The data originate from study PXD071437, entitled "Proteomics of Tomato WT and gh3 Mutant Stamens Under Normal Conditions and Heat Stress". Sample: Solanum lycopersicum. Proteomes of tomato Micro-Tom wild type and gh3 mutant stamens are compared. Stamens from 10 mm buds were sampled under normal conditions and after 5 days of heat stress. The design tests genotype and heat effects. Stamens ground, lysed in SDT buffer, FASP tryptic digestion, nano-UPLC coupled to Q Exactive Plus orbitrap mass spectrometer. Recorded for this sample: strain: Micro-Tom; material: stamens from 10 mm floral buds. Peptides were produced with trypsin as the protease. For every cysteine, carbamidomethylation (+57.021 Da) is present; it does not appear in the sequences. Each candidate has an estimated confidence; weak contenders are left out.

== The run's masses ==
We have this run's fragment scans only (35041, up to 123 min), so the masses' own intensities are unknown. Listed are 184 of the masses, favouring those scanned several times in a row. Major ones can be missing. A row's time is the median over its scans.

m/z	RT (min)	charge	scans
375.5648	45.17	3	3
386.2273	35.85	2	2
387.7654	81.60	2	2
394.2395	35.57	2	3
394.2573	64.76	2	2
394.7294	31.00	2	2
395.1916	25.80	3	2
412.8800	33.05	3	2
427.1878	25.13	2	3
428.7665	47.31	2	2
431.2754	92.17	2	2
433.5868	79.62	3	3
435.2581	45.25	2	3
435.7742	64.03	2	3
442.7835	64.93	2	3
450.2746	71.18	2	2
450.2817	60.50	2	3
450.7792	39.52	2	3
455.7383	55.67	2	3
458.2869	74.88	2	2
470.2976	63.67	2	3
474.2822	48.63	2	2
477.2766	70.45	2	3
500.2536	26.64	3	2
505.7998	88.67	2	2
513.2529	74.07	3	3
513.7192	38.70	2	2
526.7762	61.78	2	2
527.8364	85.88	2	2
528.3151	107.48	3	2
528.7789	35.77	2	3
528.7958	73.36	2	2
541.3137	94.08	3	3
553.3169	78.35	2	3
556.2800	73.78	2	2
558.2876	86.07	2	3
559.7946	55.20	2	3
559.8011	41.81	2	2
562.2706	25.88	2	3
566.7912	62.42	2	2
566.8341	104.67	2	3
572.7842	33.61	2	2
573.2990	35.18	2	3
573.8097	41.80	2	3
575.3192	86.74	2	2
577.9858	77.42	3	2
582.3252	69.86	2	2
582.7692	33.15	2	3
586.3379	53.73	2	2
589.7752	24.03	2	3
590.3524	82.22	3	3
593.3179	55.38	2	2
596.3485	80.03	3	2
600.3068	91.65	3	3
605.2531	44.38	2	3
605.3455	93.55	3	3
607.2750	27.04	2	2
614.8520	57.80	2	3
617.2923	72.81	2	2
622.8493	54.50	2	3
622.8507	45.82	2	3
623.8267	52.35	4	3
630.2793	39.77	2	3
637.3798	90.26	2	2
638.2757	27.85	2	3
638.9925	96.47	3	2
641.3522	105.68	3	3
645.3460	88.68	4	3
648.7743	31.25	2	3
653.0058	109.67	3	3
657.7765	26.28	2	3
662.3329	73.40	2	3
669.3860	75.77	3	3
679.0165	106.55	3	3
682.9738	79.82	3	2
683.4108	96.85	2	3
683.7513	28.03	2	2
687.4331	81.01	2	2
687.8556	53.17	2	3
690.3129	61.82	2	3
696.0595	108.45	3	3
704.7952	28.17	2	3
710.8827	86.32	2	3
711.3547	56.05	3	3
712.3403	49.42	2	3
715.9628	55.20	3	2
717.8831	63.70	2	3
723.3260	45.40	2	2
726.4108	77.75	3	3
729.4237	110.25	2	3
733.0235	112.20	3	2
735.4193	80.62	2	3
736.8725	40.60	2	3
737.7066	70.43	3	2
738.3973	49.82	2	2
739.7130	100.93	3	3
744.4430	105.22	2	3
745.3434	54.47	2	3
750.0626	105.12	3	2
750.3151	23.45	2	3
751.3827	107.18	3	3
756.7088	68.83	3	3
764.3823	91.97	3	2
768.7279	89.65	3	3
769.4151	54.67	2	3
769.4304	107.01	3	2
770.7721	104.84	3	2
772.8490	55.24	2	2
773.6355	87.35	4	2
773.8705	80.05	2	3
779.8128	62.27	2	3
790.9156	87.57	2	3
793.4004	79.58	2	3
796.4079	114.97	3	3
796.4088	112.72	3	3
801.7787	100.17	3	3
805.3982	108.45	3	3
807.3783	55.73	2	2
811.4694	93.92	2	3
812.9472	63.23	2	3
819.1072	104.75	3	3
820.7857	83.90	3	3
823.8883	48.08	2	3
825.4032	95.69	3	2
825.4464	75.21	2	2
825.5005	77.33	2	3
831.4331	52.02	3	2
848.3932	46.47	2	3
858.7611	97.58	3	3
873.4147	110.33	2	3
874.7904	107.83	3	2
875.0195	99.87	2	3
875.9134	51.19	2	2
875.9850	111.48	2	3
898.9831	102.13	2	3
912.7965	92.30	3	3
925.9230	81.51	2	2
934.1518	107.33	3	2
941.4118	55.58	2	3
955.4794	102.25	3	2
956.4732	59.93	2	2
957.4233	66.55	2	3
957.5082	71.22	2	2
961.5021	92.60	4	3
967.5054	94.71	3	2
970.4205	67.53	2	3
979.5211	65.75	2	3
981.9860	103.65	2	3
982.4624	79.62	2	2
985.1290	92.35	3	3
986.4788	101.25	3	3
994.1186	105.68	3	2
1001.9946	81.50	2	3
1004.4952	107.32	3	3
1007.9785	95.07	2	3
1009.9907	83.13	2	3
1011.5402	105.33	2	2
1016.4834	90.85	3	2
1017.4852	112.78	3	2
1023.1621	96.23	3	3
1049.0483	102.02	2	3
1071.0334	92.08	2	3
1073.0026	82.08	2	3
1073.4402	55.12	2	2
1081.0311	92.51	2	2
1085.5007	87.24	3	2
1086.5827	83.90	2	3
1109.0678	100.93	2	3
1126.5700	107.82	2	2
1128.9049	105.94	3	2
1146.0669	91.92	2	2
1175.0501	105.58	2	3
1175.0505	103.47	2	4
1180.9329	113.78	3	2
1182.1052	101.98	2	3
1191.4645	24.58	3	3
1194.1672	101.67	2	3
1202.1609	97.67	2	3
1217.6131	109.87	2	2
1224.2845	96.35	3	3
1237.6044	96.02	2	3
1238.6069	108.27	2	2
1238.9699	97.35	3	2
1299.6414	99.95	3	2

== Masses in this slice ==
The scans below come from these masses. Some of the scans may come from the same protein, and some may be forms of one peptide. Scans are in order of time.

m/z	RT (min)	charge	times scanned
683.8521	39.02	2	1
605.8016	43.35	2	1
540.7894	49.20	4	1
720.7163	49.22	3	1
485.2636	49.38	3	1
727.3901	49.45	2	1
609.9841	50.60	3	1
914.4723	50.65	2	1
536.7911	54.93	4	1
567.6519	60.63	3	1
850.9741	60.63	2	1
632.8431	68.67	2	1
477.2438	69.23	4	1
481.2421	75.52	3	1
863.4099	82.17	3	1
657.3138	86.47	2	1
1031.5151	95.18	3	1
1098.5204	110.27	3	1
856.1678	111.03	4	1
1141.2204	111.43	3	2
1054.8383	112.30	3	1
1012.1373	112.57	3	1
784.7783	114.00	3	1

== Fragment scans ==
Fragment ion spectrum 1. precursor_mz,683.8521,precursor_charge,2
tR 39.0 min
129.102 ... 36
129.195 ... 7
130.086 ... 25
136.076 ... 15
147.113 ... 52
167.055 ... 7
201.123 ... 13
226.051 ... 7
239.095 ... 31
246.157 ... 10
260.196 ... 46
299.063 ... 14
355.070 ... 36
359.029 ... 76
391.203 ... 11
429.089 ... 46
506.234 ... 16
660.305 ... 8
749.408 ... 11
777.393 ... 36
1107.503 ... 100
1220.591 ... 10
Rank 1: RFSDATVQSDIK (probable)
Protein: Uncharacterized protein (LOC101247151, A0A3Q7HZV3)
Labelled peaks:
| m/z | ion |
|---|---|
| 1107.50 | b10 |
| 147.11 | y1 |
| 260.20 | y2 |
| 129.10 | y1-H2O |
| 777.39 | b7 |
| 130.09 | y1-NH3 |
| 506.23 | b4 |
| 201.12 | internal TV |
| 391.20 | b3 |
| 1220.59 | b11 |
| 660.31 | b6-H2O |

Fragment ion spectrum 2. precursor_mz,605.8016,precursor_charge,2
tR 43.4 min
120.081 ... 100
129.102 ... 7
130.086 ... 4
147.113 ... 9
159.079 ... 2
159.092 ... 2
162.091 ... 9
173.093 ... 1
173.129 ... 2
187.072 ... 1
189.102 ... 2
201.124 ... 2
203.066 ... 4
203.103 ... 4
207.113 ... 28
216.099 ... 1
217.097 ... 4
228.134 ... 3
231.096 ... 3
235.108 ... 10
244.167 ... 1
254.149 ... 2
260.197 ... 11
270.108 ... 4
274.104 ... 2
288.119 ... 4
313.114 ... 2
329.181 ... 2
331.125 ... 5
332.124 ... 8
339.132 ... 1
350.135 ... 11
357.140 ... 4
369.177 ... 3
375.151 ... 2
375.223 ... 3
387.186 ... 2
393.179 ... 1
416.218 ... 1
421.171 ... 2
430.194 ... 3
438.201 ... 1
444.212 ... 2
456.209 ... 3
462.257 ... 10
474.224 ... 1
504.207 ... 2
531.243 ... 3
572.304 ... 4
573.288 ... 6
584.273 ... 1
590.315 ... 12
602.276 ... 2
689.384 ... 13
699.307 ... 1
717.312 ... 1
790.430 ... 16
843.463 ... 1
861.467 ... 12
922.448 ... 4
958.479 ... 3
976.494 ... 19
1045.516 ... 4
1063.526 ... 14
Compared with scan 1, this peptide measures about 156.10 Da lighter. Shared peaks include scan 1's y1 and y2. Moved by the same mass: that scan's b3 to 235.11 (b2 here), b4 to 350.14 (b3 here).
Rank 1: FSDATVQSDIK (confident)
Protein: Uncharacterized protein (LOC101247151, A0A3Q7HZV3)
Labelled peaks:
| m/z | ion |
|---|---|
| 120.08 | immonium F |
| 207.11 | a2 |
| 976.49 | y9 |
| 790.43 | y7 |
| 1063.53 | y10 |
| 689.38 | y6 |
| 590.32 | y5 |
| 861.47 | y8 |
| 260.20 | y2 |
| 350.14 | b3 |
| 462.26 | y4 |
| 235.11 | b2 |
| 147.11 | y1 |
| 332.12 | b3-H2O |
| 129.10 | y1-H2O |
| 573.29 | y5-NH3 |
| 331.13 | internal QSD |
| 130.09 | y1-NH3 |
| 572.30 | y5-H2O |
| 270.11 | internal DAT-H2O |
| 288.12 | internal DAT |
| 217.10 | b2-H2O |
| 1045.52 | y10-H2O |
| 203.07 | internal SD |
| 375.22 | y3 |
| 228.13 | internal VQ |
| 430.19 | internal VQSD |
| 958.48 | y9-H2O |
| 274.10 | internal SDA |
| 504.21 | b5-H2O |
| 201.12 | internal TV |
| 313.11 | internal QSD-H2O |
| 444.21 | internal QSDI |
| 387.19 | internal DATV |
| 329.18 | internal TVQ |
| 173.13 | internal TV-CO |
| 421.17 | b4 |
| 375.15 | internal SDAT |
| 216.10 | internal QS |
| 843.46 | y8-H2O |
| 173.09 | internal AT |
| 393.18 | a4 |
| 187.07 | internal DA |

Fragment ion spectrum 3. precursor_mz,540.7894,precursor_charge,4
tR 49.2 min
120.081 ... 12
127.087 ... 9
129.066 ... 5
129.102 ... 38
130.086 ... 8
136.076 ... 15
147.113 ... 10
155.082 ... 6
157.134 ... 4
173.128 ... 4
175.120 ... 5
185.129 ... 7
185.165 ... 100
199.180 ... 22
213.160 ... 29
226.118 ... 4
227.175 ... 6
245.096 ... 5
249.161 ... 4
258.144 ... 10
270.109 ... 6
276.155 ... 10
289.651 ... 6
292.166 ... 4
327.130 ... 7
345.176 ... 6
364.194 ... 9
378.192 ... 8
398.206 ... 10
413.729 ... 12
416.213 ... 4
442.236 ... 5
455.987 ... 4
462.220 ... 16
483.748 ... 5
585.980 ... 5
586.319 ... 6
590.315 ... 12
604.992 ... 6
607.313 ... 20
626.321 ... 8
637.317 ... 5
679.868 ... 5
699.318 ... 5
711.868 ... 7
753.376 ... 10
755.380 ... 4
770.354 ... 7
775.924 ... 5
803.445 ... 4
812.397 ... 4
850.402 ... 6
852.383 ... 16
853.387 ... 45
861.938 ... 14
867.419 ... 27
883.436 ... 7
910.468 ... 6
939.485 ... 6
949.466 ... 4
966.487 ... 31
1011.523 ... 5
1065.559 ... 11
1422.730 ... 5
Rank 1: VIAGPGDKPM[Oxidation]IVVNYKGEEK (confident)
Protein: Uncharacterized protein (LOC101247151, A0A3Q7HZV3)
Labelled peaks:
| m/z | ion |
|---|---|
| 185.17 | a2 |
| 129.10 | y1-H2O |
| 966.49 | y8 |
| 213.16 | b2 |
| 867.42 | y7 |
| 607.31 | y16+++ |
| 462.22 | y4 |
| 136.08 | immonium Y |
| 861.94 | y15++ |
| 590.32 | y5 |
| 1065.56 | y9 |
| 753.38 | y6 |
| 147.11 | y1 |
| 398.21 | internal PGDK |
| 276.16 | y2 |
| 258.14 | y2-H2O |
| 127.09 | internal GP-CO |
| 130.09 | y1-NH3 |
| 626.32 | y17+++ |
| 711.87 | y12++ |
| 327.13 | internal GPGD |
| 185.13 | internal IA |
| 270.11 | internal PGD |
| 910.47 | y16++ |
| 155.08 | internal GP |
| 679.87 | y12-CH4SO++ |
| 129.07 | internal AG |
| 483.75 | y8++ |
| 245.10 | internal PM[Oxidation] |
| 1422.73 | y12 |
| 226.12 | internal AGP |
| 949.47 | y8-NH3 |
| 292.17 | internal YK |
| 157.13 | internal IA-CO |

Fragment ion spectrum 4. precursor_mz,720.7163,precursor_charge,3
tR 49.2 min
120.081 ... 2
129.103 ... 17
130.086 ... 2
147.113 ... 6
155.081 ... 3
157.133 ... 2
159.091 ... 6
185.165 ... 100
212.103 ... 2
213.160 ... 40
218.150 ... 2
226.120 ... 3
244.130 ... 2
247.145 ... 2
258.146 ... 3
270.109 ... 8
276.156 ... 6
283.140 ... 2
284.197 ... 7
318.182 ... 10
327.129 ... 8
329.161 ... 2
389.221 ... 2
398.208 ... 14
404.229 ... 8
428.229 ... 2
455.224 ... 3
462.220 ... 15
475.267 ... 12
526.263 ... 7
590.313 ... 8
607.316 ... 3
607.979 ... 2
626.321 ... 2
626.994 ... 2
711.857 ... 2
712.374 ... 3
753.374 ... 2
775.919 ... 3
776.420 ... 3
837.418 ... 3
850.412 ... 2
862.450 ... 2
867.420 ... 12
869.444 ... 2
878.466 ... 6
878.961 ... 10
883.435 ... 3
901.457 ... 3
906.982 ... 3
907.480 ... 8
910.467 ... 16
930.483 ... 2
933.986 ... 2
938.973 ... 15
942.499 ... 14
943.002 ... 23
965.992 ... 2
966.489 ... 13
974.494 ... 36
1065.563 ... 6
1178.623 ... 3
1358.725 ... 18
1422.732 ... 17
The same neutral mass as scan 3, at another charge and at about the same time. Recurring here: that scan's y5, y6, y7, y8, y9, y12, y16++ and y17+++.
Rank 1: VIAGPGDKPM[Oxidation]IVVNYKGEEK (confident)
Protein: Uncharacterized protein (LOC101247151, A0A3Q7HZV3)
Labelled peaks:
| m/z | ion |
|---|---|
| 185.17 | a2 |
| 213.16 | b2 |
| 974.49 | y18++ |
| 943.00 | b18++ |
| 1358.73 | y12-CH4SO |
| 129.10 | y1-H2O |
| 1422.73 | y12 |
| 910.47 | y16++ |
| 938.97 | y17++ |
| 462.22 | y4 |
| 942.50 | y18-CH4SO++ |
| 966.49 | y8 |
| 867.42 | y7 |
| 878.96 | b17++ isotope |
| 270.11 | internal PGD |
| 327.13 | internal GPGD |
| 590.31 | y5 |
| 284.20 | b3 |
| 878.47 | b17++ |
| 147.11 | y1 |
| 1065.56 | y9 |
| 276.16 | y2 |
| 906.98 | y17-CH4SO++ |
| 776.42 | y13++ isotope |
| 901.46 | y16-H2O++ |
| 775.92 | y13++ |
| 155.08 | internal GP |
| 258.15 | y2-H2O |
| 226.12 | internal AGP |
| 965.99 | y18-NH3++ |
| 626.32 | y17+++ |
| 753.37 | y6 |
| 130.09 | y1-NH3 |
| 933.99 | b18-H2O++ |
| 283.14 | internal AGPG |
| 244.13 | internal DK |
| 212.10 | internal GPG |

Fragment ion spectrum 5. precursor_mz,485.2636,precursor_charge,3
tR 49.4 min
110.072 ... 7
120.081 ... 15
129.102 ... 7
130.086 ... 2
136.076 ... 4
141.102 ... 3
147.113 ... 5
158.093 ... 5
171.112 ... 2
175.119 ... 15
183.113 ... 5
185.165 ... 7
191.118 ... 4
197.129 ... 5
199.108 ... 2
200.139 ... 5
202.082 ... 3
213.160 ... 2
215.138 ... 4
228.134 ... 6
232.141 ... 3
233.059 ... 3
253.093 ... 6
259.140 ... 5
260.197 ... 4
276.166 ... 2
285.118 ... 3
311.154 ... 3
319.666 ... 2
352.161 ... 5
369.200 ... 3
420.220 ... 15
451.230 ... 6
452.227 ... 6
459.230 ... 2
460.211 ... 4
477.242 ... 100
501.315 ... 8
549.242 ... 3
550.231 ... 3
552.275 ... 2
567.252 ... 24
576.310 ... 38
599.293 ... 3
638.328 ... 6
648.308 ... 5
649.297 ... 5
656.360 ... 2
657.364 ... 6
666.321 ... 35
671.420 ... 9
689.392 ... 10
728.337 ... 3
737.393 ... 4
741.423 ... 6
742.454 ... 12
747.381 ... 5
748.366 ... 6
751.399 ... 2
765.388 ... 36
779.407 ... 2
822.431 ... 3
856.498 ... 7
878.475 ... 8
Rank 1: NSIHDVVLVGGSTR (confident)
Protein: Uncharacterized protein (LOC101247151, A0A3Q7HZV3)
Labelled peaks:
| m/z | ion |
|---|---|
| 477.24 | y5 |
| 576.31 | y6 |
| 765.39 | b7 |
| 666.32 | b6 |
| 567.25 | b5 |
| 420.22 | y4 |
| 175.12 | y1 |
| 689.39 | y7 |
| 878.48 | b8 |
| 110.07 | immonium H |
| 185.17 | internal VL-CO |
| 253.09 | internal HD |
| 451.23 | internal HDVV |
| 638.33 | a6 |
| 452.23 | b4 |
| 748.37 | b7-NH3 |
| 158.09 | y1-NH3 |
| 649.30 | b6-NH3 |
| 352.16 | internal HDV |
| 259.14 | y2-NH3 |
| 648.31 | b6-H2O |
| 747.38 | b7-H2O |
| 460.21 | y5-NH3 |
| 737.39 | a7 |
| 202.08 | b2 |
| 550.23 | b5-NH3 |
| 549.24 | b5-H2O |
| 213.16 | internal VL |
| 459.23 | y5-H2O |
| 276.17 | y2 |

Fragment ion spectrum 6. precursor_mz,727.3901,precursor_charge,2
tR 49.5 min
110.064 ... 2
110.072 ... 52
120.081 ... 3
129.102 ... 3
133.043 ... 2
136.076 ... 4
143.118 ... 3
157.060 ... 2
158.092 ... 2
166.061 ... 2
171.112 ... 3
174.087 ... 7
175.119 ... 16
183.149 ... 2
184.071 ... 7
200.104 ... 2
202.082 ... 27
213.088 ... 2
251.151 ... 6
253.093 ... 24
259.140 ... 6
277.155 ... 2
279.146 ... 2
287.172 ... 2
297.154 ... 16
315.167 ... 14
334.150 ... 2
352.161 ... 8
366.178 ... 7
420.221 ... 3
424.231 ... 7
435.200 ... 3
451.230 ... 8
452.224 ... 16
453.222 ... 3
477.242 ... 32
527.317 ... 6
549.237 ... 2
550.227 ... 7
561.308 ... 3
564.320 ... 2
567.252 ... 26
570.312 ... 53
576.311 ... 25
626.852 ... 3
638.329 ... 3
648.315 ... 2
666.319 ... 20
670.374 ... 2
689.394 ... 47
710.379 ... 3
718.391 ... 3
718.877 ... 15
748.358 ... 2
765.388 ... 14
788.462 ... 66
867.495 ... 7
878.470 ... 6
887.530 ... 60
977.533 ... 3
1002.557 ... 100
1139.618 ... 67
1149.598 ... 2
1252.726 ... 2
The same neutral mass as scan 5, at another charge and at about the same time. Recurring here: scan 5's b6, b7, b8, y1, y4, y5, y6 and y7.
Rank 1: NSIHDVVLVGGSTR (confident)
Protein: Uncharacterized protein (LOC101247151, A0A3Q7HZV3)
Labelled peaks:
| m/z | ion |
|---|---|
| 1002.56 | y10 |
| 1139.62 | y11 |
| 788.46 | y8 |
| 887.53 | y9 |
| 570.31 | y11++ |
| 110.07 | immonium H |
| 689.39 | y7 |
| 477.24 | y5 |
| 202.08 | b2 |
| 567.25 | b5 |
| 576.31 | y6 |
| 253.09 | internal HD |
| 666.32 | b6 |
| 175.12 | y1 |
| 452.22 | b4 |
| 297.15 | b3-H2O |
| 718.88 | p-NH3++ |
| 315.17 | b3 |
| 765.39 | b7 |
| 451.23 | internal HDVV |
| 352.16 | internal HDV |
| 424.23 | a4 |
| 174.09 | a2 |
| 184.07 | b2-H2O |
| 366.18 | internal IHD |
| 550.23 | b5-NH3 |
| 251.15 | internal IH |
| 878.47 | b8 |
| 259.14 | y2-NH3 |
| 420.22 | y4 |
| 638.33 | a6 |
| 626.85 | y12++ |
| 435.20 | b4-NH3 |
| 561.31 | y11-H2O++ |
| 718.39 | p-H2O++ |
| 977.53 | b9 |
| 748.36 | b7-NH3 |
| 670.37 | y13++ |
| 158.09 | y1-NH3 |
| 549.24 | b5-H2O |
| 287.17 | a3 |
| 648.32 | b6-H2O |

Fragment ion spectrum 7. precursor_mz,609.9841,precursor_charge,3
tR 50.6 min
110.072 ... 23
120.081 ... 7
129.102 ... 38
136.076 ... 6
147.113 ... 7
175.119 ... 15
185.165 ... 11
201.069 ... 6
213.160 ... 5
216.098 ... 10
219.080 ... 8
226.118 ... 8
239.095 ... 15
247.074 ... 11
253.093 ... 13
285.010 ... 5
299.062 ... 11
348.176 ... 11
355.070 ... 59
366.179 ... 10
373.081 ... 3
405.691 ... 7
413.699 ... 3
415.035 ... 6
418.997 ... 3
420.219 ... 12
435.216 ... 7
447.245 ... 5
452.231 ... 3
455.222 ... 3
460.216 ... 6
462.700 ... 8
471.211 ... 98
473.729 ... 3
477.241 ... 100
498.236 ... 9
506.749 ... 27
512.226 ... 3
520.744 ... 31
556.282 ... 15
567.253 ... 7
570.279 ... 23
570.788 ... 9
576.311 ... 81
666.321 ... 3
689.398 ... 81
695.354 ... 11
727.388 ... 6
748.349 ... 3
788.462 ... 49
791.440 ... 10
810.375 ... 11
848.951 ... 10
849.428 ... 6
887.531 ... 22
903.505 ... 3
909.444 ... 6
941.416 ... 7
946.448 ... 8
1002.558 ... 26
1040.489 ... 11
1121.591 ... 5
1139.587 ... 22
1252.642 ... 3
Relative to scan 5, this peptide measures about 374.16 Da heavier. The peaks in common include that scan's y1, y4, y5, y6 and y7. Shifted by that mass: scan 5's b5 to 941.42 (b8 here), b6 to 1040.49 (b9 here), b8 to 1252.64 (b11 here).
Rank 1: MDKNSIHDVVLVGGSTR (confident)
Protein: Uncharacterized protein (LOC101247151, A0A3Q7HZV3)
Labelled peaks:
| m/z | ion |
|---|---|
| 477.24 | y5 |
| 471.21 | b8++ |
| 576.31 | y6 |
| 689.40 | y7 |
| 788.46 | y8 |
| 520.74 | b9++ |
| 1002.56 | y10 |
| 110.07 | immonium H |
| 570.28 | b10++ |
| 887.53 | y9 |
| 175.12 | y1 |
| 253.09 | internal HD |
| 420.22 | y4 |
| 247.07 | b2 |
| 1040.49 | b9 |
| 185.17 | internal VL-CO |
| 791.44 | y15++ |
| 366.18 | internal IHD |
| 848.95 | y16++ |
| 219.08 | a2 |
| 462.70 | b8-NH3++ |
| 941.42 | b8 |
| 727.39 | y14++ |
| 460.22 | y5-NH3 |
| 213.16 | internal VL |
| 413.70 | b7++ |
| 512.23 | b9-NH3++ |
| 1252.64 | b11 |

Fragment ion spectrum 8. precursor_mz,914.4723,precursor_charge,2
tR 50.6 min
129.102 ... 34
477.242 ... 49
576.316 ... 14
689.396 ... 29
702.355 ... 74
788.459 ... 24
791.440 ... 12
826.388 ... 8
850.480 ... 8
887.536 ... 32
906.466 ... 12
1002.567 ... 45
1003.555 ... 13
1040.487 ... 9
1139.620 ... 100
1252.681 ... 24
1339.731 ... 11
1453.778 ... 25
The same neutral mass as scan 7, in a different charge state and at about the same time. Recurring here: that scan's b9, y5, y6, y7, y8, y9, y10 and y15++.
Rank 1: MDKNSIHDVVLVGGSTR (confident)
Protein: Uncharacterized protein (LOC101247151, A0A3Q7HZV3)
Labelled peaks:
| m/z | ion |
|---|---|
| 1139.62 | y11 |
| 477.24 | y5 |
| 1002.57 | y10 |
| 887.54 | y9 |
| 689.40 | y7 |
| 1453.78 | y14 |
| 788.46 | y8 |
| 576.32 | y6 |
| 791.44 | y15++ |
| 1339.73 | y13 |
| 1040.49 | b9 |
| 826.39 | b7 |

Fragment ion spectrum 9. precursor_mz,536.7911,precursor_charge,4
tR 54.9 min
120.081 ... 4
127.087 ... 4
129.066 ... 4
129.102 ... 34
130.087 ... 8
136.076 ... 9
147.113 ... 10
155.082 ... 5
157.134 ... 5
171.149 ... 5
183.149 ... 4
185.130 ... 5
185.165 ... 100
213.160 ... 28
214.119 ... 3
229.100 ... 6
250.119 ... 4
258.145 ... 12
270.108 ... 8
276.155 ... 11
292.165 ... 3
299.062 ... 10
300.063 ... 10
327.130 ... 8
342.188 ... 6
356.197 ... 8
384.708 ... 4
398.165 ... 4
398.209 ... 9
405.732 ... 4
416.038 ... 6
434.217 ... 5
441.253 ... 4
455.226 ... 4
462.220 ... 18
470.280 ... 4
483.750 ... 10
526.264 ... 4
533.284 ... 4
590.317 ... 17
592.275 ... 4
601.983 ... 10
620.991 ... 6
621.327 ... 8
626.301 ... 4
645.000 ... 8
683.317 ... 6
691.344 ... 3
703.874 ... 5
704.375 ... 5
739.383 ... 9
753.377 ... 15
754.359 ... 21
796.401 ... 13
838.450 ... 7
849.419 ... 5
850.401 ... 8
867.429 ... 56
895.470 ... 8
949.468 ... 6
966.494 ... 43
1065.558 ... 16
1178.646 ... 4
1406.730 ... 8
Relative to scan 4, the neutral mass is about 15.99 Da lighter. Recurring here: scan 4's b2, y1, y2, y4, y5, y6, y7 and y9. Moved by the same mass, divided by the ion's charge: scan 4's y12 to 1406.73, y17+++ to 620.99.
Rank 1: VIAGPGDKPMIVVNYKGEEK (confident)
Protein: Uncharacterized protein (LOC101247151, A0A3Q7HZV3)
Labelled peaks:
| m/z | ion |
|---|---|
| 185.17 | a2 |
| 867.43 | y7 |
| 966.49 | b10 |
| 129.10 | y1-H2O |
| 213.16 | b2 |
| 462.22 | y4 |
| 590.32 | y5 |
| 1065.56 | y9 |
| 753.38 | y6 |
| 258.15 | y2-H2O |
| 276.16 | y2 |
| 601.98 | y16+++ |
| 483.75 | b10++ |
| 147.11 | y1 |
| 136.08 | immonium Y |
| 850.40 | y7-NH3 |
| 327.13 | internal GPGD |
| 621.33 | y17+++ isotope |
| 270.11 | internal PGD |
| 130.09 | y1-NH3 |
| 1406.73 | y12 |
| 229.10 | internal PM |
| 949.47 | b10-NH3 |
| 620.99 | y17+++ |
| 342.19 | internal PMI |
| 704.38 | y12++ isotope |
| 185.13 | internal IA |
| 155.08 | internal GP |
| 157.13 | internal IA-CO |
| 434.22 | y7++ |
| 849.42 | y7-H2O |
| 703.87 | y12++ |
| 470.28 | internal KPMI |
| 533.28 | y9++ |
| 441.25 | internal PMIV |
| 127.09 | internal GP-CO |
| 626.30 | internal PGDKPM |
| 129.07 | internal AG |
| 1178.65 | b12 |
| 292.17 | internal YK |
| 214.12 | internal VN |

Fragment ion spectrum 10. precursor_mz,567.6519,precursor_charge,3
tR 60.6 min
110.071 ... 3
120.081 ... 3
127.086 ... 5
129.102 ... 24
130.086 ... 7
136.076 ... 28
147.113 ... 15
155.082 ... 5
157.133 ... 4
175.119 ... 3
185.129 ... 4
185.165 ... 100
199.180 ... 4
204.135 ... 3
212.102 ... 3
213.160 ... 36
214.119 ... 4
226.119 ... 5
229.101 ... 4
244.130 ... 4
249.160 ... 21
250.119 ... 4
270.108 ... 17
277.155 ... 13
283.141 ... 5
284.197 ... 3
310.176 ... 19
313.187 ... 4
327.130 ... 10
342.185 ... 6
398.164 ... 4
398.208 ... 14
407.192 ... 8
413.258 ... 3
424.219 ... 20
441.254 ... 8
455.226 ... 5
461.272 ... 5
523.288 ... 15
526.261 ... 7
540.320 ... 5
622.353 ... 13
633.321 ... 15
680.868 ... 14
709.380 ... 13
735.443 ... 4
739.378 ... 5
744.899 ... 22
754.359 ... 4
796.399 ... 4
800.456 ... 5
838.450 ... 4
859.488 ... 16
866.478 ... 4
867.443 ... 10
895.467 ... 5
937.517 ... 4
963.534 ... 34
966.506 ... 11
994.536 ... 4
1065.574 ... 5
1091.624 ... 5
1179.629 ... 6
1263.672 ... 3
Against scan 9, this peptide measures about 443.20 Da lighter. The peaks in common include scan 9's b2, b10 and y1. Shifted by that mass: that scan's y6 to 310.18 (y2 here), y7 to 424.22 (y3 here), y9 to 622.35 (y5 here), y12 to 963.53 (y8 here).
Rank 1: VIAGPGDKPMIVVNYK (confident)
Protein: Uncharacterized protein (LOC101247151, A0A3Q7HZV3)
Labelled peaks:
| m/z | ion |
|---|---|
| 185.17 | a2 |
| 213.16 | b2 |
| 963.53 | y8 |
| 136.08 | immonium Y |
| 129.10 | y1-H2O |
| 744.90 | y14++ |
| 424.22 | y3 |
| 310.18 | y2 |
| 270.11 | internal PGD |
| 147.11 | y1 |
| 523.29 | y4 |
| 680.87 | y12++ |
| 622.35 | y5 |
| 709.38 | y13++ |
| 966.51 | b10 |
| 327.13 | internal GPGD |
| 441.25 | internal PMIV |
| 407.19 | y3-NH3 |
| 130.09 | y1-NH3 |
| 342.19 | internal PMI |
| 1091.62 | y9 |
| 226.12 | internal AGP |
| 155.08 | internal GP |
| 283.14 | internal AGPG |
| 127.09 | internal GP-CO |
| 540.32 | internal PMIVV |
| 214.12 | internal VN |
| 735.44 | y6 |
| 185.13 | internal IA |
| 229.10 | internal PM |
| 157.13 | internal IA-CO |
| 313.19 | internal VVN |
| 244.13 | internal DK |
| 866.48 | y7 |
| 284.20 | b3 |
| 1263.67 | y11 |
| 212.10 | internal GPG |

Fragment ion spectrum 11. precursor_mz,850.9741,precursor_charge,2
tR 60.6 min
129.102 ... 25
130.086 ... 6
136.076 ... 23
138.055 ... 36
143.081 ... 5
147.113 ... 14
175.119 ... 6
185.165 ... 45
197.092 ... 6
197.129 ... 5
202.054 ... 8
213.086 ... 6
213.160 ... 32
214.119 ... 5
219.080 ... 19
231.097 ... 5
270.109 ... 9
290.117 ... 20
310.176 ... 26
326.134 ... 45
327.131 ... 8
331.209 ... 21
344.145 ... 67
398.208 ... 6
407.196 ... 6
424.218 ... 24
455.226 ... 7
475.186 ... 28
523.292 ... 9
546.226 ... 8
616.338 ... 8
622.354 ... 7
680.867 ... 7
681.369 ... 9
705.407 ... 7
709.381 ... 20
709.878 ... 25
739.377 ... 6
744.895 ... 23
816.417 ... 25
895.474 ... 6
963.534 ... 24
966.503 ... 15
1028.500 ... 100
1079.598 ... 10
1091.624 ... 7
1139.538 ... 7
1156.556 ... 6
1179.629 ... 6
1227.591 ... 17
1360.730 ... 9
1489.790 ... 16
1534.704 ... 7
The same neutral mass as scan 10, in a different charge state and at about the same time. The peaks in common include scan 10's y3, y4, y5, y8, y9, y12++, y13++ and y14++.
Rank 1: VIAGPGDKPMIVVNYK (confident)
Protein: Uncharacterized protein (LOC101247151, A0A3Q7HZV3)
Labelled peaks:
| m/z | ion |
|---|---|
| 185.17 | a2 |
| 213.16 | b2 |
| 310.18 | y2 |
| 129.10 | y1-H2O |
| 709.88 | y13++ isotope |
| 963.53 | y8 |
| 424.22 | y3 |
| 744.90 | y14++ |
| 136.08 | immonium Y |
| 709.38 | y13++ |
| 966.50 | b10 |
| 147.11 | y1 |
| 1079.60 | b11 |
| 681.37 | y12++ isotope |
| 270.11 | internal PGD |
| 1360.73 | y12 |
| 523.29 | y4 |
| 327.13 | internal GPGD |
| 680.87 | y12++ |
| 1091.62 | y9 |
| 622.35 | y5 |
| 130.09 | y1-NH3 |
| 407.20 | y3-NH3 |

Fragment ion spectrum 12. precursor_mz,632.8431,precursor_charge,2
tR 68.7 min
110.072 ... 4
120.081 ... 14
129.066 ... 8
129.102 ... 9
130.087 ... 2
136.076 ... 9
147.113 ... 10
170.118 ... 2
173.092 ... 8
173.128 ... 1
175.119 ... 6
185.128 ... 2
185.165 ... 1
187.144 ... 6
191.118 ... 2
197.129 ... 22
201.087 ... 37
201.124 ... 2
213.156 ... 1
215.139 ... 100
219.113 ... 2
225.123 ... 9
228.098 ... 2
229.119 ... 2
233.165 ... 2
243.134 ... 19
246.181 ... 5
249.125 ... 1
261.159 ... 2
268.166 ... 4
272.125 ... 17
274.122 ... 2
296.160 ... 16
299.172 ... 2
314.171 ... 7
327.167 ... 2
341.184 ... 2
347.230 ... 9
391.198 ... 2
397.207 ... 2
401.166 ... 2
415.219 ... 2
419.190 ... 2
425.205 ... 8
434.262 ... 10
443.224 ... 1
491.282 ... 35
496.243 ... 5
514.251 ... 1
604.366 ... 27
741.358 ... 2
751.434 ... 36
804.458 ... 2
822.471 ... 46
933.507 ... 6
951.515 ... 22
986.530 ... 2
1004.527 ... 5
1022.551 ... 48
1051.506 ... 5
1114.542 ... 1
Rank 1: EIAEAFLGSTVK (confident)
Protein: Uncharacterized protein (LOC101247151, A0A3Q7HZV3)
Labelled peaks:
| m/z | ion |
|---|---|
| 215.14 | a2 |
| 1022.55 | y10 |
| 822.47 | y8 |
| 201.09 | internal AE |
| 751.43 | y7 |
| 491.28 | y5 |
| 604.37 | y6 |
| 951.52 | y9 |
| 243.13 | b2 |
| 272.13 | internal AEA |
| 296.16 | b3-H2O |
| 120.08 | immonium F |
| 434.26 | y4 |
| 147.11 | y1 |
| 129.10 | y1-H2O |
| 225.12 | b2-H2O |
| 347.23 | y3 |
| 425.21 | b4-H2O |
| 173.09 | internal AE-CO |
| 314.17 | b3 |
| 933.51 | y9-H2O |
| 496.24 | b5-H2O |
| 246.18 | y2 |
| 191.12 | internal AF-CO |
| 201.12 | internal TV |
| 804.46 | y8-H2O |
| 219.11 | internal AF |
| 419.19 | internal AEAF |
| 130.09 | y1-NH3 |
| 185.13 | internal IA |
| 233.17 | internal FL-CO |
| 261.16 | internal FL |
| 173.13 | internal TV-CO |
| 514.25 | b5 |

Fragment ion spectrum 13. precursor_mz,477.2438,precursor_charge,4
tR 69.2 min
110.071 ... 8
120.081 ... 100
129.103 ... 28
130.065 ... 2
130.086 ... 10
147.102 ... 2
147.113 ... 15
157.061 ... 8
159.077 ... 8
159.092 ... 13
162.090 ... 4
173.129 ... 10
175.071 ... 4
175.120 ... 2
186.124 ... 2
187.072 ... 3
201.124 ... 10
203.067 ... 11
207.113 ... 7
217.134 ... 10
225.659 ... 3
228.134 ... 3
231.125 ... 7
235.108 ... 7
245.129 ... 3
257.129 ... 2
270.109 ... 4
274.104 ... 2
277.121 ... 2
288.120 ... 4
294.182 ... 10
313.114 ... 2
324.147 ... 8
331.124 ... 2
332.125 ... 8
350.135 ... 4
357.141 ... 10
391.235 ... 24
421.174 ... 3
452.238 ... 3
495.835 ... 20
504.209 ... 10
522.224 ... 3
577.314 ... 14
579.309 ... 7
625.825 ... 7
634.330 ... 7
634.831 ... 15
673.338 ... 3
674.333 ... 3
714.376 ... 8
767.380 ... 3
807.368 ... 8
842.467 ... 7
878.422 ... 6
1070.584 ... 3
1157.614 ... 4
Against scan 2, the neutral mass is about 695.36 Da heavier. The peaks in common include scan 2's b2, b3, b4 and y1. Moved by the same mass: scan 2's y3 to 1070.58 (y8 here), y4 to 1157.61 (y9 here).
Rank 1: FSDATVQSDIKHWPFK (confident)
Protein: Uncharacterized protein (LOC101247151, A0A3Q7HZV3)
Labelled peaks:
| m/z | ion |
|---|---|
| 120.08 | immonium F |
| 129.10 | y1-H2O |
| 391.24 | y3 |
| 147.11 | y1 |
| 634.83 | y10-NH3++ |
| 577.31 | y4 |
| 159.09 | immonium W |
| 203.07 | internal SD |
| 504.21 | b5-H2O |
| 294.18 | y2 |
| 130.09 | y1-NH3 |
| 173.13 | internal TV-CO |
| 217.13 | internal PF-CO |
| 201.12 | internal TV |
| 332.13 | b3-H2O |
| 714.38 | y5 |
| 324.15 | internal HW |
| 110.07 | immonium H |
| 159.08 | internal DA-CO |
| 579.31 | y9++ |
| 634.33 | y10-H2O++ |
| 842.47 | y6 |
| 207.11 | a2 |
| 235.11 | b2 |
| 270.11 | internal DAT-H2O |
| 1157.61 | y9 |
| 175.07 | internal SD-CO |
| 350.14 | b3 |
| 288.12 | internal DAT |
| 245.13 | internal PF |
| 421.17 | b4 |
| 187.07 | internal DA |
| 522.22 | b5 |
| 1070.58 | y8 |
| 452.24 | internal KHW |
| 228.13 | internal VQ |
| 331.12 | internal QSD |
| 313.11 | internal QSD-H2O |
| 274.10 | internal SDA |

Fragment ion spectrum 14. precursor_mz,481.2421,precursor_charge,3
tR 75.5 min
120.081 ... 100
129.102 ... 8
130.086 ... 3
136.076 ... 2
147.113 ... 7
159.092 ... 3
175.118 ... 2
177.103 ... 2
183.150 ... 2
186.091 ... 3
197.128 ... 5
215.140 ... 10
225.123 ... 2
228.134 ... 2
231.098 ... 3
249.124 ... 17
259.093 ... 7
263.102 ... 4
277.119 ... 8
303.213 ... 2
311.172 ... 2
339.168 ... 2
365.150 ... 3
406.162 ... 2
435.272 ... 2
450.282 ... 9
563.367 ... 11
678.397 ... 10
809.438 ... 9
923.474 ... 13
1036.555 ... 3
Rank 1: FEELNMDLFRK (confident)
Protein: Uncharacterized protein (LOC101247151, A0A3Q7HZV3) (or a close relative)
Labelled peaks:
| m/z | ion |
|---|---|
| 120.08 | immonium F |
| 249.12 | a2 |
| 923.47 | y7 |
| 563.37 | y4 |
| 678.40 | y5 |
| 450.28 | y3 |
| 809.44 | y6 |
| 277.12 | b2 |
| 129.10 | y1-H2O |
| 259.09 | internal EE |
| 147.11 | y1 |
| 130.09 | y1-NH3 |
| 1036.56 | y8 |
| 231.10 | internal EE-CO |
| 228.13 | internal LN |
| 406.16 | b3 |
| 303.21 | y2 |

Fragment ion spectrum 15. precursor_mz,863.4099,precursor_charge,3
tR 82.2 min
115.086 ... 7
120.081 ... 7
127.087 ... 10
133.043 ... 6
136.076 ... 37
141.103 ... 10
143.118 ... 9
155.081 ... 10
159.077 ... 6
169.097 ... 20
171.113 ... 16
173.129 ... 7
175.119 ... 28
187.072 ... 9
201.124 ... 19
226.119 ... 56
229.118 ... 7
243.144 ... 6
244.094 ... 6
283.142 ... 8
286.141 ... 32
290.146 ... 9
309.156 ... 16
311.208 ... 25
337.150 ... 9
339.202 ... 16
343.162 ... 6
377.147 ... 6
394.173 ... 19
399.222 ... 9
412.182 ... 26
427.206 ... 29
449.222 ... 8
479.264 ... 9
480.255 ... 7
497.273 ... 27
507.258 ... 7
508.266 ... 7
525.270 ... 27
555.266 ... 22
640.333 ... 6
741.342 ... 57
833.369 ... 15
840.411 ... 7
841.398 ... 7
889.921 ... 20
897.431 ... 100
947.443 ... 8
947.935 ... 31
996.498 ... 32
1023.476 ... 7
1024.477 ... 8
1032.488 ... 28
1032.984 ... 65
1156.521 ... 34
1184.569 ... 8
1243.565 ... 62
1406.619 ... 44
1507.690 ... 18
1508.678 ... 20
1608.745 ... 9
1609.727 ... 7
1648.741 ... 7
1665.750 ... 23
Rank 1: GEGPAIGIDLGTTYSCVGVWQHDR (confident)
Protein: Uncharacterized protein (LOC101247151, A0A3Q7HZV3) (or a close relative)
Labelled peaks:
| m/z | ion |
|---|---|
| 897.43 | y7 |
| 1032.98 | y18++ isotope |
| 1243.57 | y10 |
| 741.34 | y5 |
| 226.12 | internal GPA |
| 1406.62 | y11 |
| 136.08 | immonium Y |
| 1156.52 | y9 |
| 286.14 | internal GID |
| 996.50 | y8 |
| 427.21 | y3 |
| 175.12 | y1 |
| 1032.49 | y18++ |
| 497.27 | a6 |
| 525.27 | b6 |
| 412.18 | b5 |
| 1665.75 | y14 |
| 555.27 | y4 |
| 169.10 | internal PA |
| 889.92 | y15++ |
| 394.17 | b5-H2O |
| 201.12 | internal ID-CO |
| 1507.69 | y12 |
| 171.11 | internal IG |
| 339.20 | internal GPAI |
| 833.37 | y14++ |
| 141.10 | internal PA-CO |
| 127.09 | internal GP-CO |
| 155.08 | internal GP |
| 187.07 | b2 |
| 290.15 | y2 |
| 143.12 | internal IG-CO |
| 1608.75 | y13 |
| 399.22 | internal IGID |
| 947.44 | y16++ |
| 449.22 | y7++ |
| 1648.74 | y14-NH3 |
| 1023.48 | y18-H2O++ |
| 507.26 | b6-H2O |
| 840.41 | y6 |
| 229.12 | internal ID |
| 133.04 | immonium C(cam) |
| 244.09 | b3 |
| 159.08 | a2 |

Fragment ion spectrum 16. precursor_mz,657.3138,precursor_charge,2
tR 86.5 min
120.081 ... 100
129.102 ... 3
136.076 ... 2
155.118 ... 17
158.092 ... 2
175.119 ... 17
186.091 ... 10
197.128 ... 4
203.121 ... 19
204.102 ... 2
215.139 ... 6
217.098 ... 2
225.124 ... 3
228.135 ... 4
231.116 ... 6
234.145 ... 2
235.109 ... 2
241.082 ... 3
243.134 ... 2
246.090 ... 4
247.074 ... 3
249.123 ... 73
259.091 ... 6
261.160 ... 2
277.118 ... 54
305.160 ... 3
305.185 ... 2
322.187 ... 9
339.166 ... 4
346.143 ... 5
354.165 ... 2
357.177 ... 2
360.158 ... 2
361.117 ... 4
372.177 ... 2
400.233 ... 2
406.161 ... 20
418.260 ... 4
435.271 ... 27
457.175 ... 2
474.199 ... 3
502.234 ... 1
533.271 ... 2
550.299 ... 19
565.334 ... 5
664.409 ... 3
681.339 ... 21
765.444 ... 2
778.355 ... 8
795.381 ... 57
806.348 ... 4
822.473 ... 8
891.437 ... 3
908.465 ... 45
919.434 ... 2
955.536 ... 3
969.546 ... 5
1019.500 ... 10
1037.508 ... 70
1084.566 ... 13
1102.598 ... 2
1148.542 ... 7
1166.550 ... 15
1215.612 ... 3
Compared with scan 14, this peptide measures about 128.09 Da lighter. Shared peaks include scan 14's b2 and b3. Moved by the same mass: scan 14's y2 to 175.12 (y1 here), y3 to 322.19 (y2 here), y4 to 435.27 (y3 here), y5 to 550.30 (y4 here), y6 to 681.34 (y5 here).
Rank 1: FEELNMDLFR (confident)
Protein: Uncharacterized protein (LOC101247151, A0A3Q7HZV3) (or a close relative)
Labelled peaks:
| m/z | ion |
|---|---|
| 120.08 | immonium F |
| 249.12 | a2 |
| 1037.51 | y8 |
| 795.38 | y6 |
| 277.12 | b2 |
| 908.47 | y7 |
| 435.27 | y3 |
| 681.34 | y5 |
| 406.16 | b3 |
| 550.30 | y4 |
| 175.12 | y1 |
| 1166.55 | y9 |
| 1019.50 | y8-H2O |
| 322.19 | y2 |
| 778.36 | y6-NH3 |
| 1148.54 | y9-H2O |
| 215.14 | internal EL-CO |
| 259.09 | internal EE |
| 339.17 | internal ELN-H2O |
| 246.09 | internal NM |
| 228.14 | internal LN |
| 361.12 | internal NMD |
| 474.20 | internal LNMD |
| 247.07 | internal MD |
| 241.08 | internal EE-H2O |
| 305.16 | y2-NH3 |
| 891.44 | y7-NH3 |
| 225.12 | internal EL-H2O |
| 261.16 | internal LF |
| 243.13 | internal EL |
| 372.18 | internal EEL |
| 357.18 | internal ELN |
| 158.09 | y1-NH3 |
| 533.27 | y4-NH3 |
| 360.16 | internal MDL |
| 354.17 | internal EEL-H2O |
Probable second peptide in the scan: VMDFGTVFLASK, charge 2, m/z 657.84; its peaks: b2 231.12, y2 234.15, y3 305.19, b3 346.14, y5 565.33, y8 822.47, y9 969.55, y10 1084.57, y11 1215.61

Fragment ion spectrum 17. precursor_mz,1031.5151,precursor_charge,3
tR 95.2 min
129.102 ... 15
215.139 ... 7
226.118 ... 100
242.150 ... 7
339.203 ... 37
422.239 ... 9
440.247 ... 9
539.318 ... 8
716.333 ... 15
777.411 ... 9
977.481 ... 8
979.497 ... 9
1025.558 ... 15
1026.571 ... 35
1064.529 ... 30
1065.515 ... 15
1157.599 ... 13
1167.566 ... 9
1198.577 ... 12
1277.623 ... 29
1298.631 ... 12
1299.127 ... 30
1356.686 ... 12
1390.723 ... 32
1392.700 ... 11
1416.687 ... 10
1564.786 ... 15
Rank 1: GVPQITVCFDIDAN[Deamidated]GILNVSAEDKTTGQK isolated at M+1 (likely); else GVPQITVCFDIDANGILNVSAEDKTTGQK isolated at M+2 (unlikely); else GVPQ[Deamidated]ITVCFDIDANGILNVSAEDKTTGQK isolated at M+1 (unlikely)
Deamidation and a 13C precursor both add about 1 Da.
Protein: Uncharacterized protein (LOC101247151, A0A3Q7HZV3)
Labelled peaks (best match):
| m/z | ion |
|---|---|
| 339.20 | internal PQI |
| 1390.72 | y13 |
| 1064.53 | y10 |
| 1299.13 | y24++ |
| 1277.62 | y12 |
| 129.10 | a2 |
| 1416.69 | b13 |
| 979.50 | y19-NH3++ |
| 777.41 | y7 |
| 539.32 | internal PQITV |
| 977.48 | y9 |

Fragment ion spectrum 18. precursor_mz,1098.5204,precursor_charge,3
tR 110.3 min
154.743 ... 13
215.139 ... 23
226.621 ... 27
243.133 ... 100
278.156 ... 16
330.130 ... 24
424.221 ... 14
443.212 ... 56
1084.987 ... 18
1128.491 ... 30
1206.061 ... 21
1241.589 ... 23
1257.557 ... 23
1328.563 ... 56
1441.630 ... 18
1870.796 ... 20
Rank 1: IEEAIEQAIQWLDANQLAESDEFEDKMK (probable)
Protein: Uncharacterized protein (LOC101247151, A0A3Q7HZV3)
Labelled peaks:
| m/z | ion |
|---|---|
| 243.13 | b2 |
| 443.21 | b4 |
| 1328.56 | y11 |
| 1128.49 | y9 |
| 330.13 | internal EEA |
| 215.14 | a2 |
| 1084.99 | y18++ |
| 1441.63 | y12 |
| 278.16 | y2 |

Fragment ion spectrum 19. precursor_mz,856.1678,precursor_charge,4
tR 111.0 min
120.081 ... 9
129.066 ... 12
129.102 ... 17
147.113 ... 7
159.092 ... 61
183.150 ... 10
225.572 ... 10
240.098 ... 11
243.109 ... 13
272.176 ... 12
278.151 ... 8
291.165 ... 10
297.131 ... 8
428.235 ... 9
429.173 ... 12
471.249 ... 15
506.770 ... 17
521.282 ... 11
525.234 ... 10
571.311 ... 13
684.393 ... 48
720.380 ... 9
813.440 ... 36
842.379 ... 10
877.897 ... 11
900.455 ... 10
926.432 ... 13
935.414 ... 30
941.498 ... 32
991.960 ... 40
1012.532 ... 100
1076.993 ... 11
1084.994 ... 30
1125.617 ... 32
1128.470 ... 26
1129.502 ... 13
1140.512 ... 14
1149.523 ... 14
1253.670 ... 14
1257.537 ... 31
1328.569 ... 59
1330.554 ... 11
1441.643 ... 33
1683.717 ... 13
Compared with scan 18, the neutral mass is about 128.10 Da heavier. Shared peaks include scan 18's y2, y9, y11, y12 and y18++. Moved by the same mass: that scan's b4 to 571.31 (b5 here).
Rank 1: KIEEAIEQAIQWLDANQLAESDEFEDKMK (confident)
Protein: Uncharacterized protein (LOC101247151, A0A3Q7HZV3)
Labelled peaks:
| m/z | ion |
|---|---|
| 1012.53 | b9 |
| 159.09 | immonium W |
| 1328.57 | y11 |
| 684.39 | b6 |
| 991.96 | y17++ |
| 813.44 | b7 |
| 1441.64 | y12 |
| 1125.62 | b10 |
| 941.50 | b8 |
| 1257.54 | y10 |
| 1084.99 | y18++ |
| 935.41 | y16++ |
| 1128.47 | y9 |
| 506.77 | b9++ |
| 129.10 | y1-H2O |
| 471.25 | b8++ |
| 1253.67 | b11 |
| 1140.51 | y19-NH3++ |
| 243.11 | internal NQ |
| 571.31 | b5 |
| 926.43 | y7 |
| 429.17 | internal DANQ |
| 521.28 | y4 |
| 877.90 | y15++ |
| 842.38 | y14++ |
| 720.38 | b12++ |
| 120.08 | immonium F |
| 278.15 | y2 |
| 147.11 | y1 |

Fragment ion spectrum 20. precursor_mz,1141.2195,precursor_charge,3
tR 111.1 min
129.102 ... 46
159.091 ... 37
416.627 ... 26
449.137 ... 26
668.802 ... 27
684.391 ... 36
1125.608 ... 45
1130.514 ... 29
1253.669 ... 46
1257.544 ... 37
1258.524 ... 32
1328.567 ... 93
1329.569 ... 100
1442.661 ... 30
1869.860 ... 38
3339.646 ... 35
Same neutral mass as scan 19, in a different charge state and at about the same time. The peaks in common include that scan's b6, b10, b11 and y11.
Rank 1: KIEEAIEQAIQWLDANQLAESDEFEDKMK (possible)
Protein: Uncharacterized protein (LOC101247151, A0A3Q7HZV3), if the peptide is right
Labelled peaks:
| m/z | ion |
|---|---|
| 1329.57 | y11 isotope |
| 1328.57 | y11 |
| 129.10 | y1-H2O |
| 1253.67 | b11 |
| 1125.61 | b10 |
| 159.09 | immonium W |
| 684.39 | b6 |
| 1442.66 | b25-NH3++ |

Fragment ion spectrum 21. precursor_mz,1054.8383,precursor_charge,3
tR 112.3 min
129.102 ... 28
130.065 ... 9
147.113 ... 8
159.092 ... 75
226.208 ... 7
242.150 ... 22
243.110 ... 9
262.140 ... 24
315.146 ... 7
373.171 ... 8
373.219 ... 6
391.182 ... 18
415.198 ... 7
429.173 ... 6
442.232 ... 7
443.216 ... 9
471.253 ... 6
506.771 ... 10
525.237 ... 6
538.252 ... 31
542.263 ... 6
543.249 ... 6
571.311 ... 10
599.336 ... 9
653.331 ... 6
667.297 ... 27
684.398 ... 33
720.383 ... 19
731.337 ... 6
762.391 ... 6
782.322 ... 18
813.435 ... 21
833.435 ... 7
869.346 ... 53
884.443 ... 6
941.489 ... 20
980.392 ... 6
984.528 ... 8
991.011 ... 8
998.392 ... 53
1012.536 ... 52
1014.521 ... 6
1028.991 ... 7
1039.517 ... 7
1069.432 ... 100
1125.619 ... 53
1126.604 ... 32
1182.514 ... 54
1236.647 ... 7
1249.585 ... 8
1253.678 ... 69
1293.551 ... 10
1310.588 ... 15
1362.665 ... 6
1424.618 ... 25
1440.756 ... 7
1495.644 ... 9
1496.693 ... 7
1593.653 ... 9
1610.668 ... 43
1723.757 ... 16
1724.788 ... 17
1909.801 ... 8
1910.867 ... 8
Against scan 19, the neutral mass is about 259.15 Da lighter. Recurring here: scan 19's b8, b8++, b9, b9++, b10, b11, b12++ and y1. Moved by the same mass: that scan's y4 to 262.14 (y2 here), y7 to 667.30 (y5 here), y10 to 998.39 (y8 here), y11 to 1069.43 (y9 here), y12 to 1182.51 (y10 here).
Rank 1: KIEEAIEQAIQWLDANQLAESDEFEDK (confident)
Protein: Uncharacterized protein (LOC101247151, A0A3Q7HZV3)
Labelled peaks:
| m/z | ion |
|---|---|
| 1069.43 | y9 |
| 159.09 | immonium W |
| 1253.68 | b11 |
| 1182.51 | y10 |
| 869.35 | y7 |
| 998.39 | y8 |
| 1125.62 | b10 |
| 1012.54 | b9 |
| 1610.67 | y14 |
| 684.40 | b6 |
| 538.25 | y4 |
| 129.10 | y1-H2O |
| 667.30 | y5 |
| 1424.62 | y12 |
| 262.14 | y2 |
| 242.15 | internal IQ |
| 813.44 | b7 |
| 941.49 | b8 |
| 720.38 | b12++ |
| 782.32 | y6 |
| 391.18 | y3 |
| 1723.76 | y15 |
| 1310.59 | y11 |
| 506.77 | b9++ |
| 1293.55 | y11-NH3 |
| 571.31 | b5 |
| 1593.65 | y14-NH3 |
| 443.22 | internal IEEA |
| 243.11 | internal NQ |
| 1495.64 | y13 |
| 373.17 | y3-H2O |
| 147.11 | y1 |
| 991.01 | b17++ |
| 415.20 | internal WLD |
| 315.15 | internal QW |
| 1236.65 | b11-NH3 |
| 442.23 | internal AIEQ |
| 429.17 | internal DANQ |
| 980.39 | y8-H2O |
| 471.25 | b8++ |

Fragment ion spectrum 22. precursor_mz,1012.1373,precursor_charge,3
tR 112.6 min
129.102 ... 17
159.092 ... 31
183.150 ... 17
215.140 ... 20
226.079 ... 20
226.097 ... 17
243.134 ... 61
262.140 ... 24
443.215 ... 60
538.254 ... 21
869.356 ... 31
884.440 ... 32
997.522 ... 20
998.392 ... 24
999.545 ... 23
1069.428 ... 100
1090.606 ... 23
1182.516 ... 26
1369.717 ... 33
Against scan 21, this peptide measures about 128.10 Da lighter. The peaks in common include that scan's y2, y4, y7, y8, y9 and y10. Moved by the same mass: scan 21's b5 to 443.22 (b4 here), b9 to 884.44 (b8 here), b10 to 997.52 (b9 here).
Rank 1: IEEAIEQAIQWLDANQLAESDEFEDK (probable)
Protein: Uncharacterized protein (LOC101247151, A0A3Q7HZV3)
Labelled peaks:
| m/z | ion |
|---|---|
| 1069.43 | y9 |
| 243.13 | b2 |
| 443.22 | b4 |
| 884.44 | b8 |
| 869.36 | y7 |
| 159.09 | immonium W |
| 1182.52 | y10 |
| 998.39 | y8 |
| 262.14 | y2 |
| 538.25 | y4 |
| 997.52 | b9 |
| 215.14 | a2 |
| 129.10 | y1-H2O |

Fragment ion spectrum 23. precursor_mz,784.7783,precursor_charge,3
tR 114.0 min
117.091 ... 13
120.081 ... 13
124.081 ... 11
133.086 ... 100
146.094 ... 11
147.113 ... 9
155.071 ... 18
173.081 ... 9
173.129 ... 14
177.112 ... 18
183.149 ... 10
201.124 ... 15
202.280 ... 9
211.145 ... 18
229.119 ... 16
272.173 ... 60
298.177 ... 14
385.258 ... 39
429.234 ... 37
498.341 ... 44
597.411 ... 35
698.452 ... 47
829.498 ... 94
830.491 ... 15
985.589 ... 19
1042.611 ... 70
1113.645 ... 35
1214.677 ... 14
Rank 1: LDVTPLSLGLETAGGVMTVLIPR (confident)
Protein: Uncharacterized protein (LOC101247151, A0A3Q7HZV3) (or a close relative)
Labelled peaks:
| m/z | ion |
|---|---|
| 829.50 | y7 |
| 1042.61 | y10 |
| 272.17 | y2 |
| 698.45 | y6 |
| 498.34 | y4 |
| 385.26 | y3 |
| 429.23 | b4 |
| 1113.65 | y11 |
| 597.41 | y5 |
| 985.59 | y9 |
| 211.15 | internal PL |
| 229.12 | b2 |
| 201.12 | a2 |
| 298.18 | internal VTP |
| 183.15 | internal PL-CO |

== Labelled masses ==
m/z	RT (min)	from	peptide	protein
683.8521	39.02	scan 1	RFSDATVQSDIK	Uncharacterized protein (A0A3Q7HZV3)
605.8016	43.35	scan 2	FSDATVQSDIK	Uncharacterized protein (A0A3Q7HZV3)
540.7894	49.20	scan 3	VIAGPGDKPM[Oxidation]IVVNYKGEEK	Uncharacterized protein (A0A3Q7HZV3)
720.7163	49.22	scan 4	VIAGPGDKPM[Oxidation]IVVNYKGEEK	Uncharacterized protein (A0A3Q7HZV3)
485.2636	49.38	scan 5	NSIHDVVLVGGSTR	Uncharacterized protein (A0A3Q7HZV3)
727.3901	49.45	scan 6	NSIHDVVLVGGSTR	Uncharacterized protein (A0A3Q7HZV3)
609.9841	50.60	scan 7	MDKNSIHDVVLVGGSTR	Uncharacterized protein (A0A3Q7HZV3)
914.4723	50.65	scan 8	MDKNSIHDVVLVGGSTR	Uncharacterized protein (A0A3Q7HZV3)
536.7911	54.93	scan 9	VIAGPGDKPMIVVNYKGEEK	Uncharacterized protein (A0A3Q7HZV3)
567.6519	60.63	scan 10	VIAGPGDKPMIVVNYK	Uncharacterized protein (A0A3Q7HZV3)
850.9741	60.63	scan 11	VIAGPGDKPMIVVNYK	Uncharacterized protein (A0A3Q7HZV3)
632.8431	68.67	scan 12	EIAEAFLGSTVK	Uncharacterized protein (A0A3Q7HZV3)
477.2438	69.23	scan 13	FSDATVQSDIKHWPFK	Uncharacterized protein (A0A3Q7HZV3)
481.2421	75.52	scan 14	FEELNMDLFRK	Uncharacterized protein (A0A3Q7HZV3) (or a close relative)
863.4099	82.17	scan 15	GEGPAIGIDLGTTYSCVGVWQHDR	Uncharacterized protein (A0A3Q7HZV3) (or a close relative)
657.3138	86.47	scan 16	FEELNMDLFR	Uncharacterized protein (A0A3Q7HZV3) (or a close relative)
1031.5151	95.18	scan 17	GVPQITVCFDIDAN[Deamidated]GILNVSAEDKTTGQK isolated at M+1 (uncertain)	Uncharacterized protein (A0A3Q7HZV3)
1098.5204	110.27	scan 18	IEEAIEQAIQWLDANQLAESDEFEDKMK	Uncharacterized protein (A0A3Q7HZV3)
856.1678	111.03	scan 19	KIEEAIEQAIQWLDANQLAESDEFEDKMK	Uncharacterized protein (A0A3Q7HZV3)
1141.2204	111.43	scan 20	KIEEAIEQAIQWLDANQLAESDEFEDKMK (uncertain)	Uncharacterized protein (A0A3Q7HZV3), if the peptide is right
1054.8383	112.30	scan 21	KIEEAIEQAIQWLDANQLAESDEFEDK	Uncharacterized protein (A0A3Q7HZV3)
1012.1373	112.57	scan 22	IEEAIEQAIQWLDANQLAESDEFEDK	Uncharacterized protein (A0A3Q7HZV3)
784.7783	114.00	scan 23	LDVTPLSLGLETAGGVMTVLIPR	Uncharacterized protein (A0A3Q7HZV3) (or a close relative)

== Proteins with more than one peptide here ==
- Scans 1, 2, 3, 4, 5, 6, 7, 8, 9, 10, 11, 12, 13, 14, 15, 16, 17, 18, 19, 21, 22 and 23: 17 peptides of Uncharacterized protein (LOC101247151, A0A3Q7HZV3). These scans cover residues 5-28, 80-116, 133-144, 308-318, 332-348, 400-422, 476-504 and 575-603 of its 649 residues. 4 of the peptides could also come from a close relative. Scan 20 may belong here too.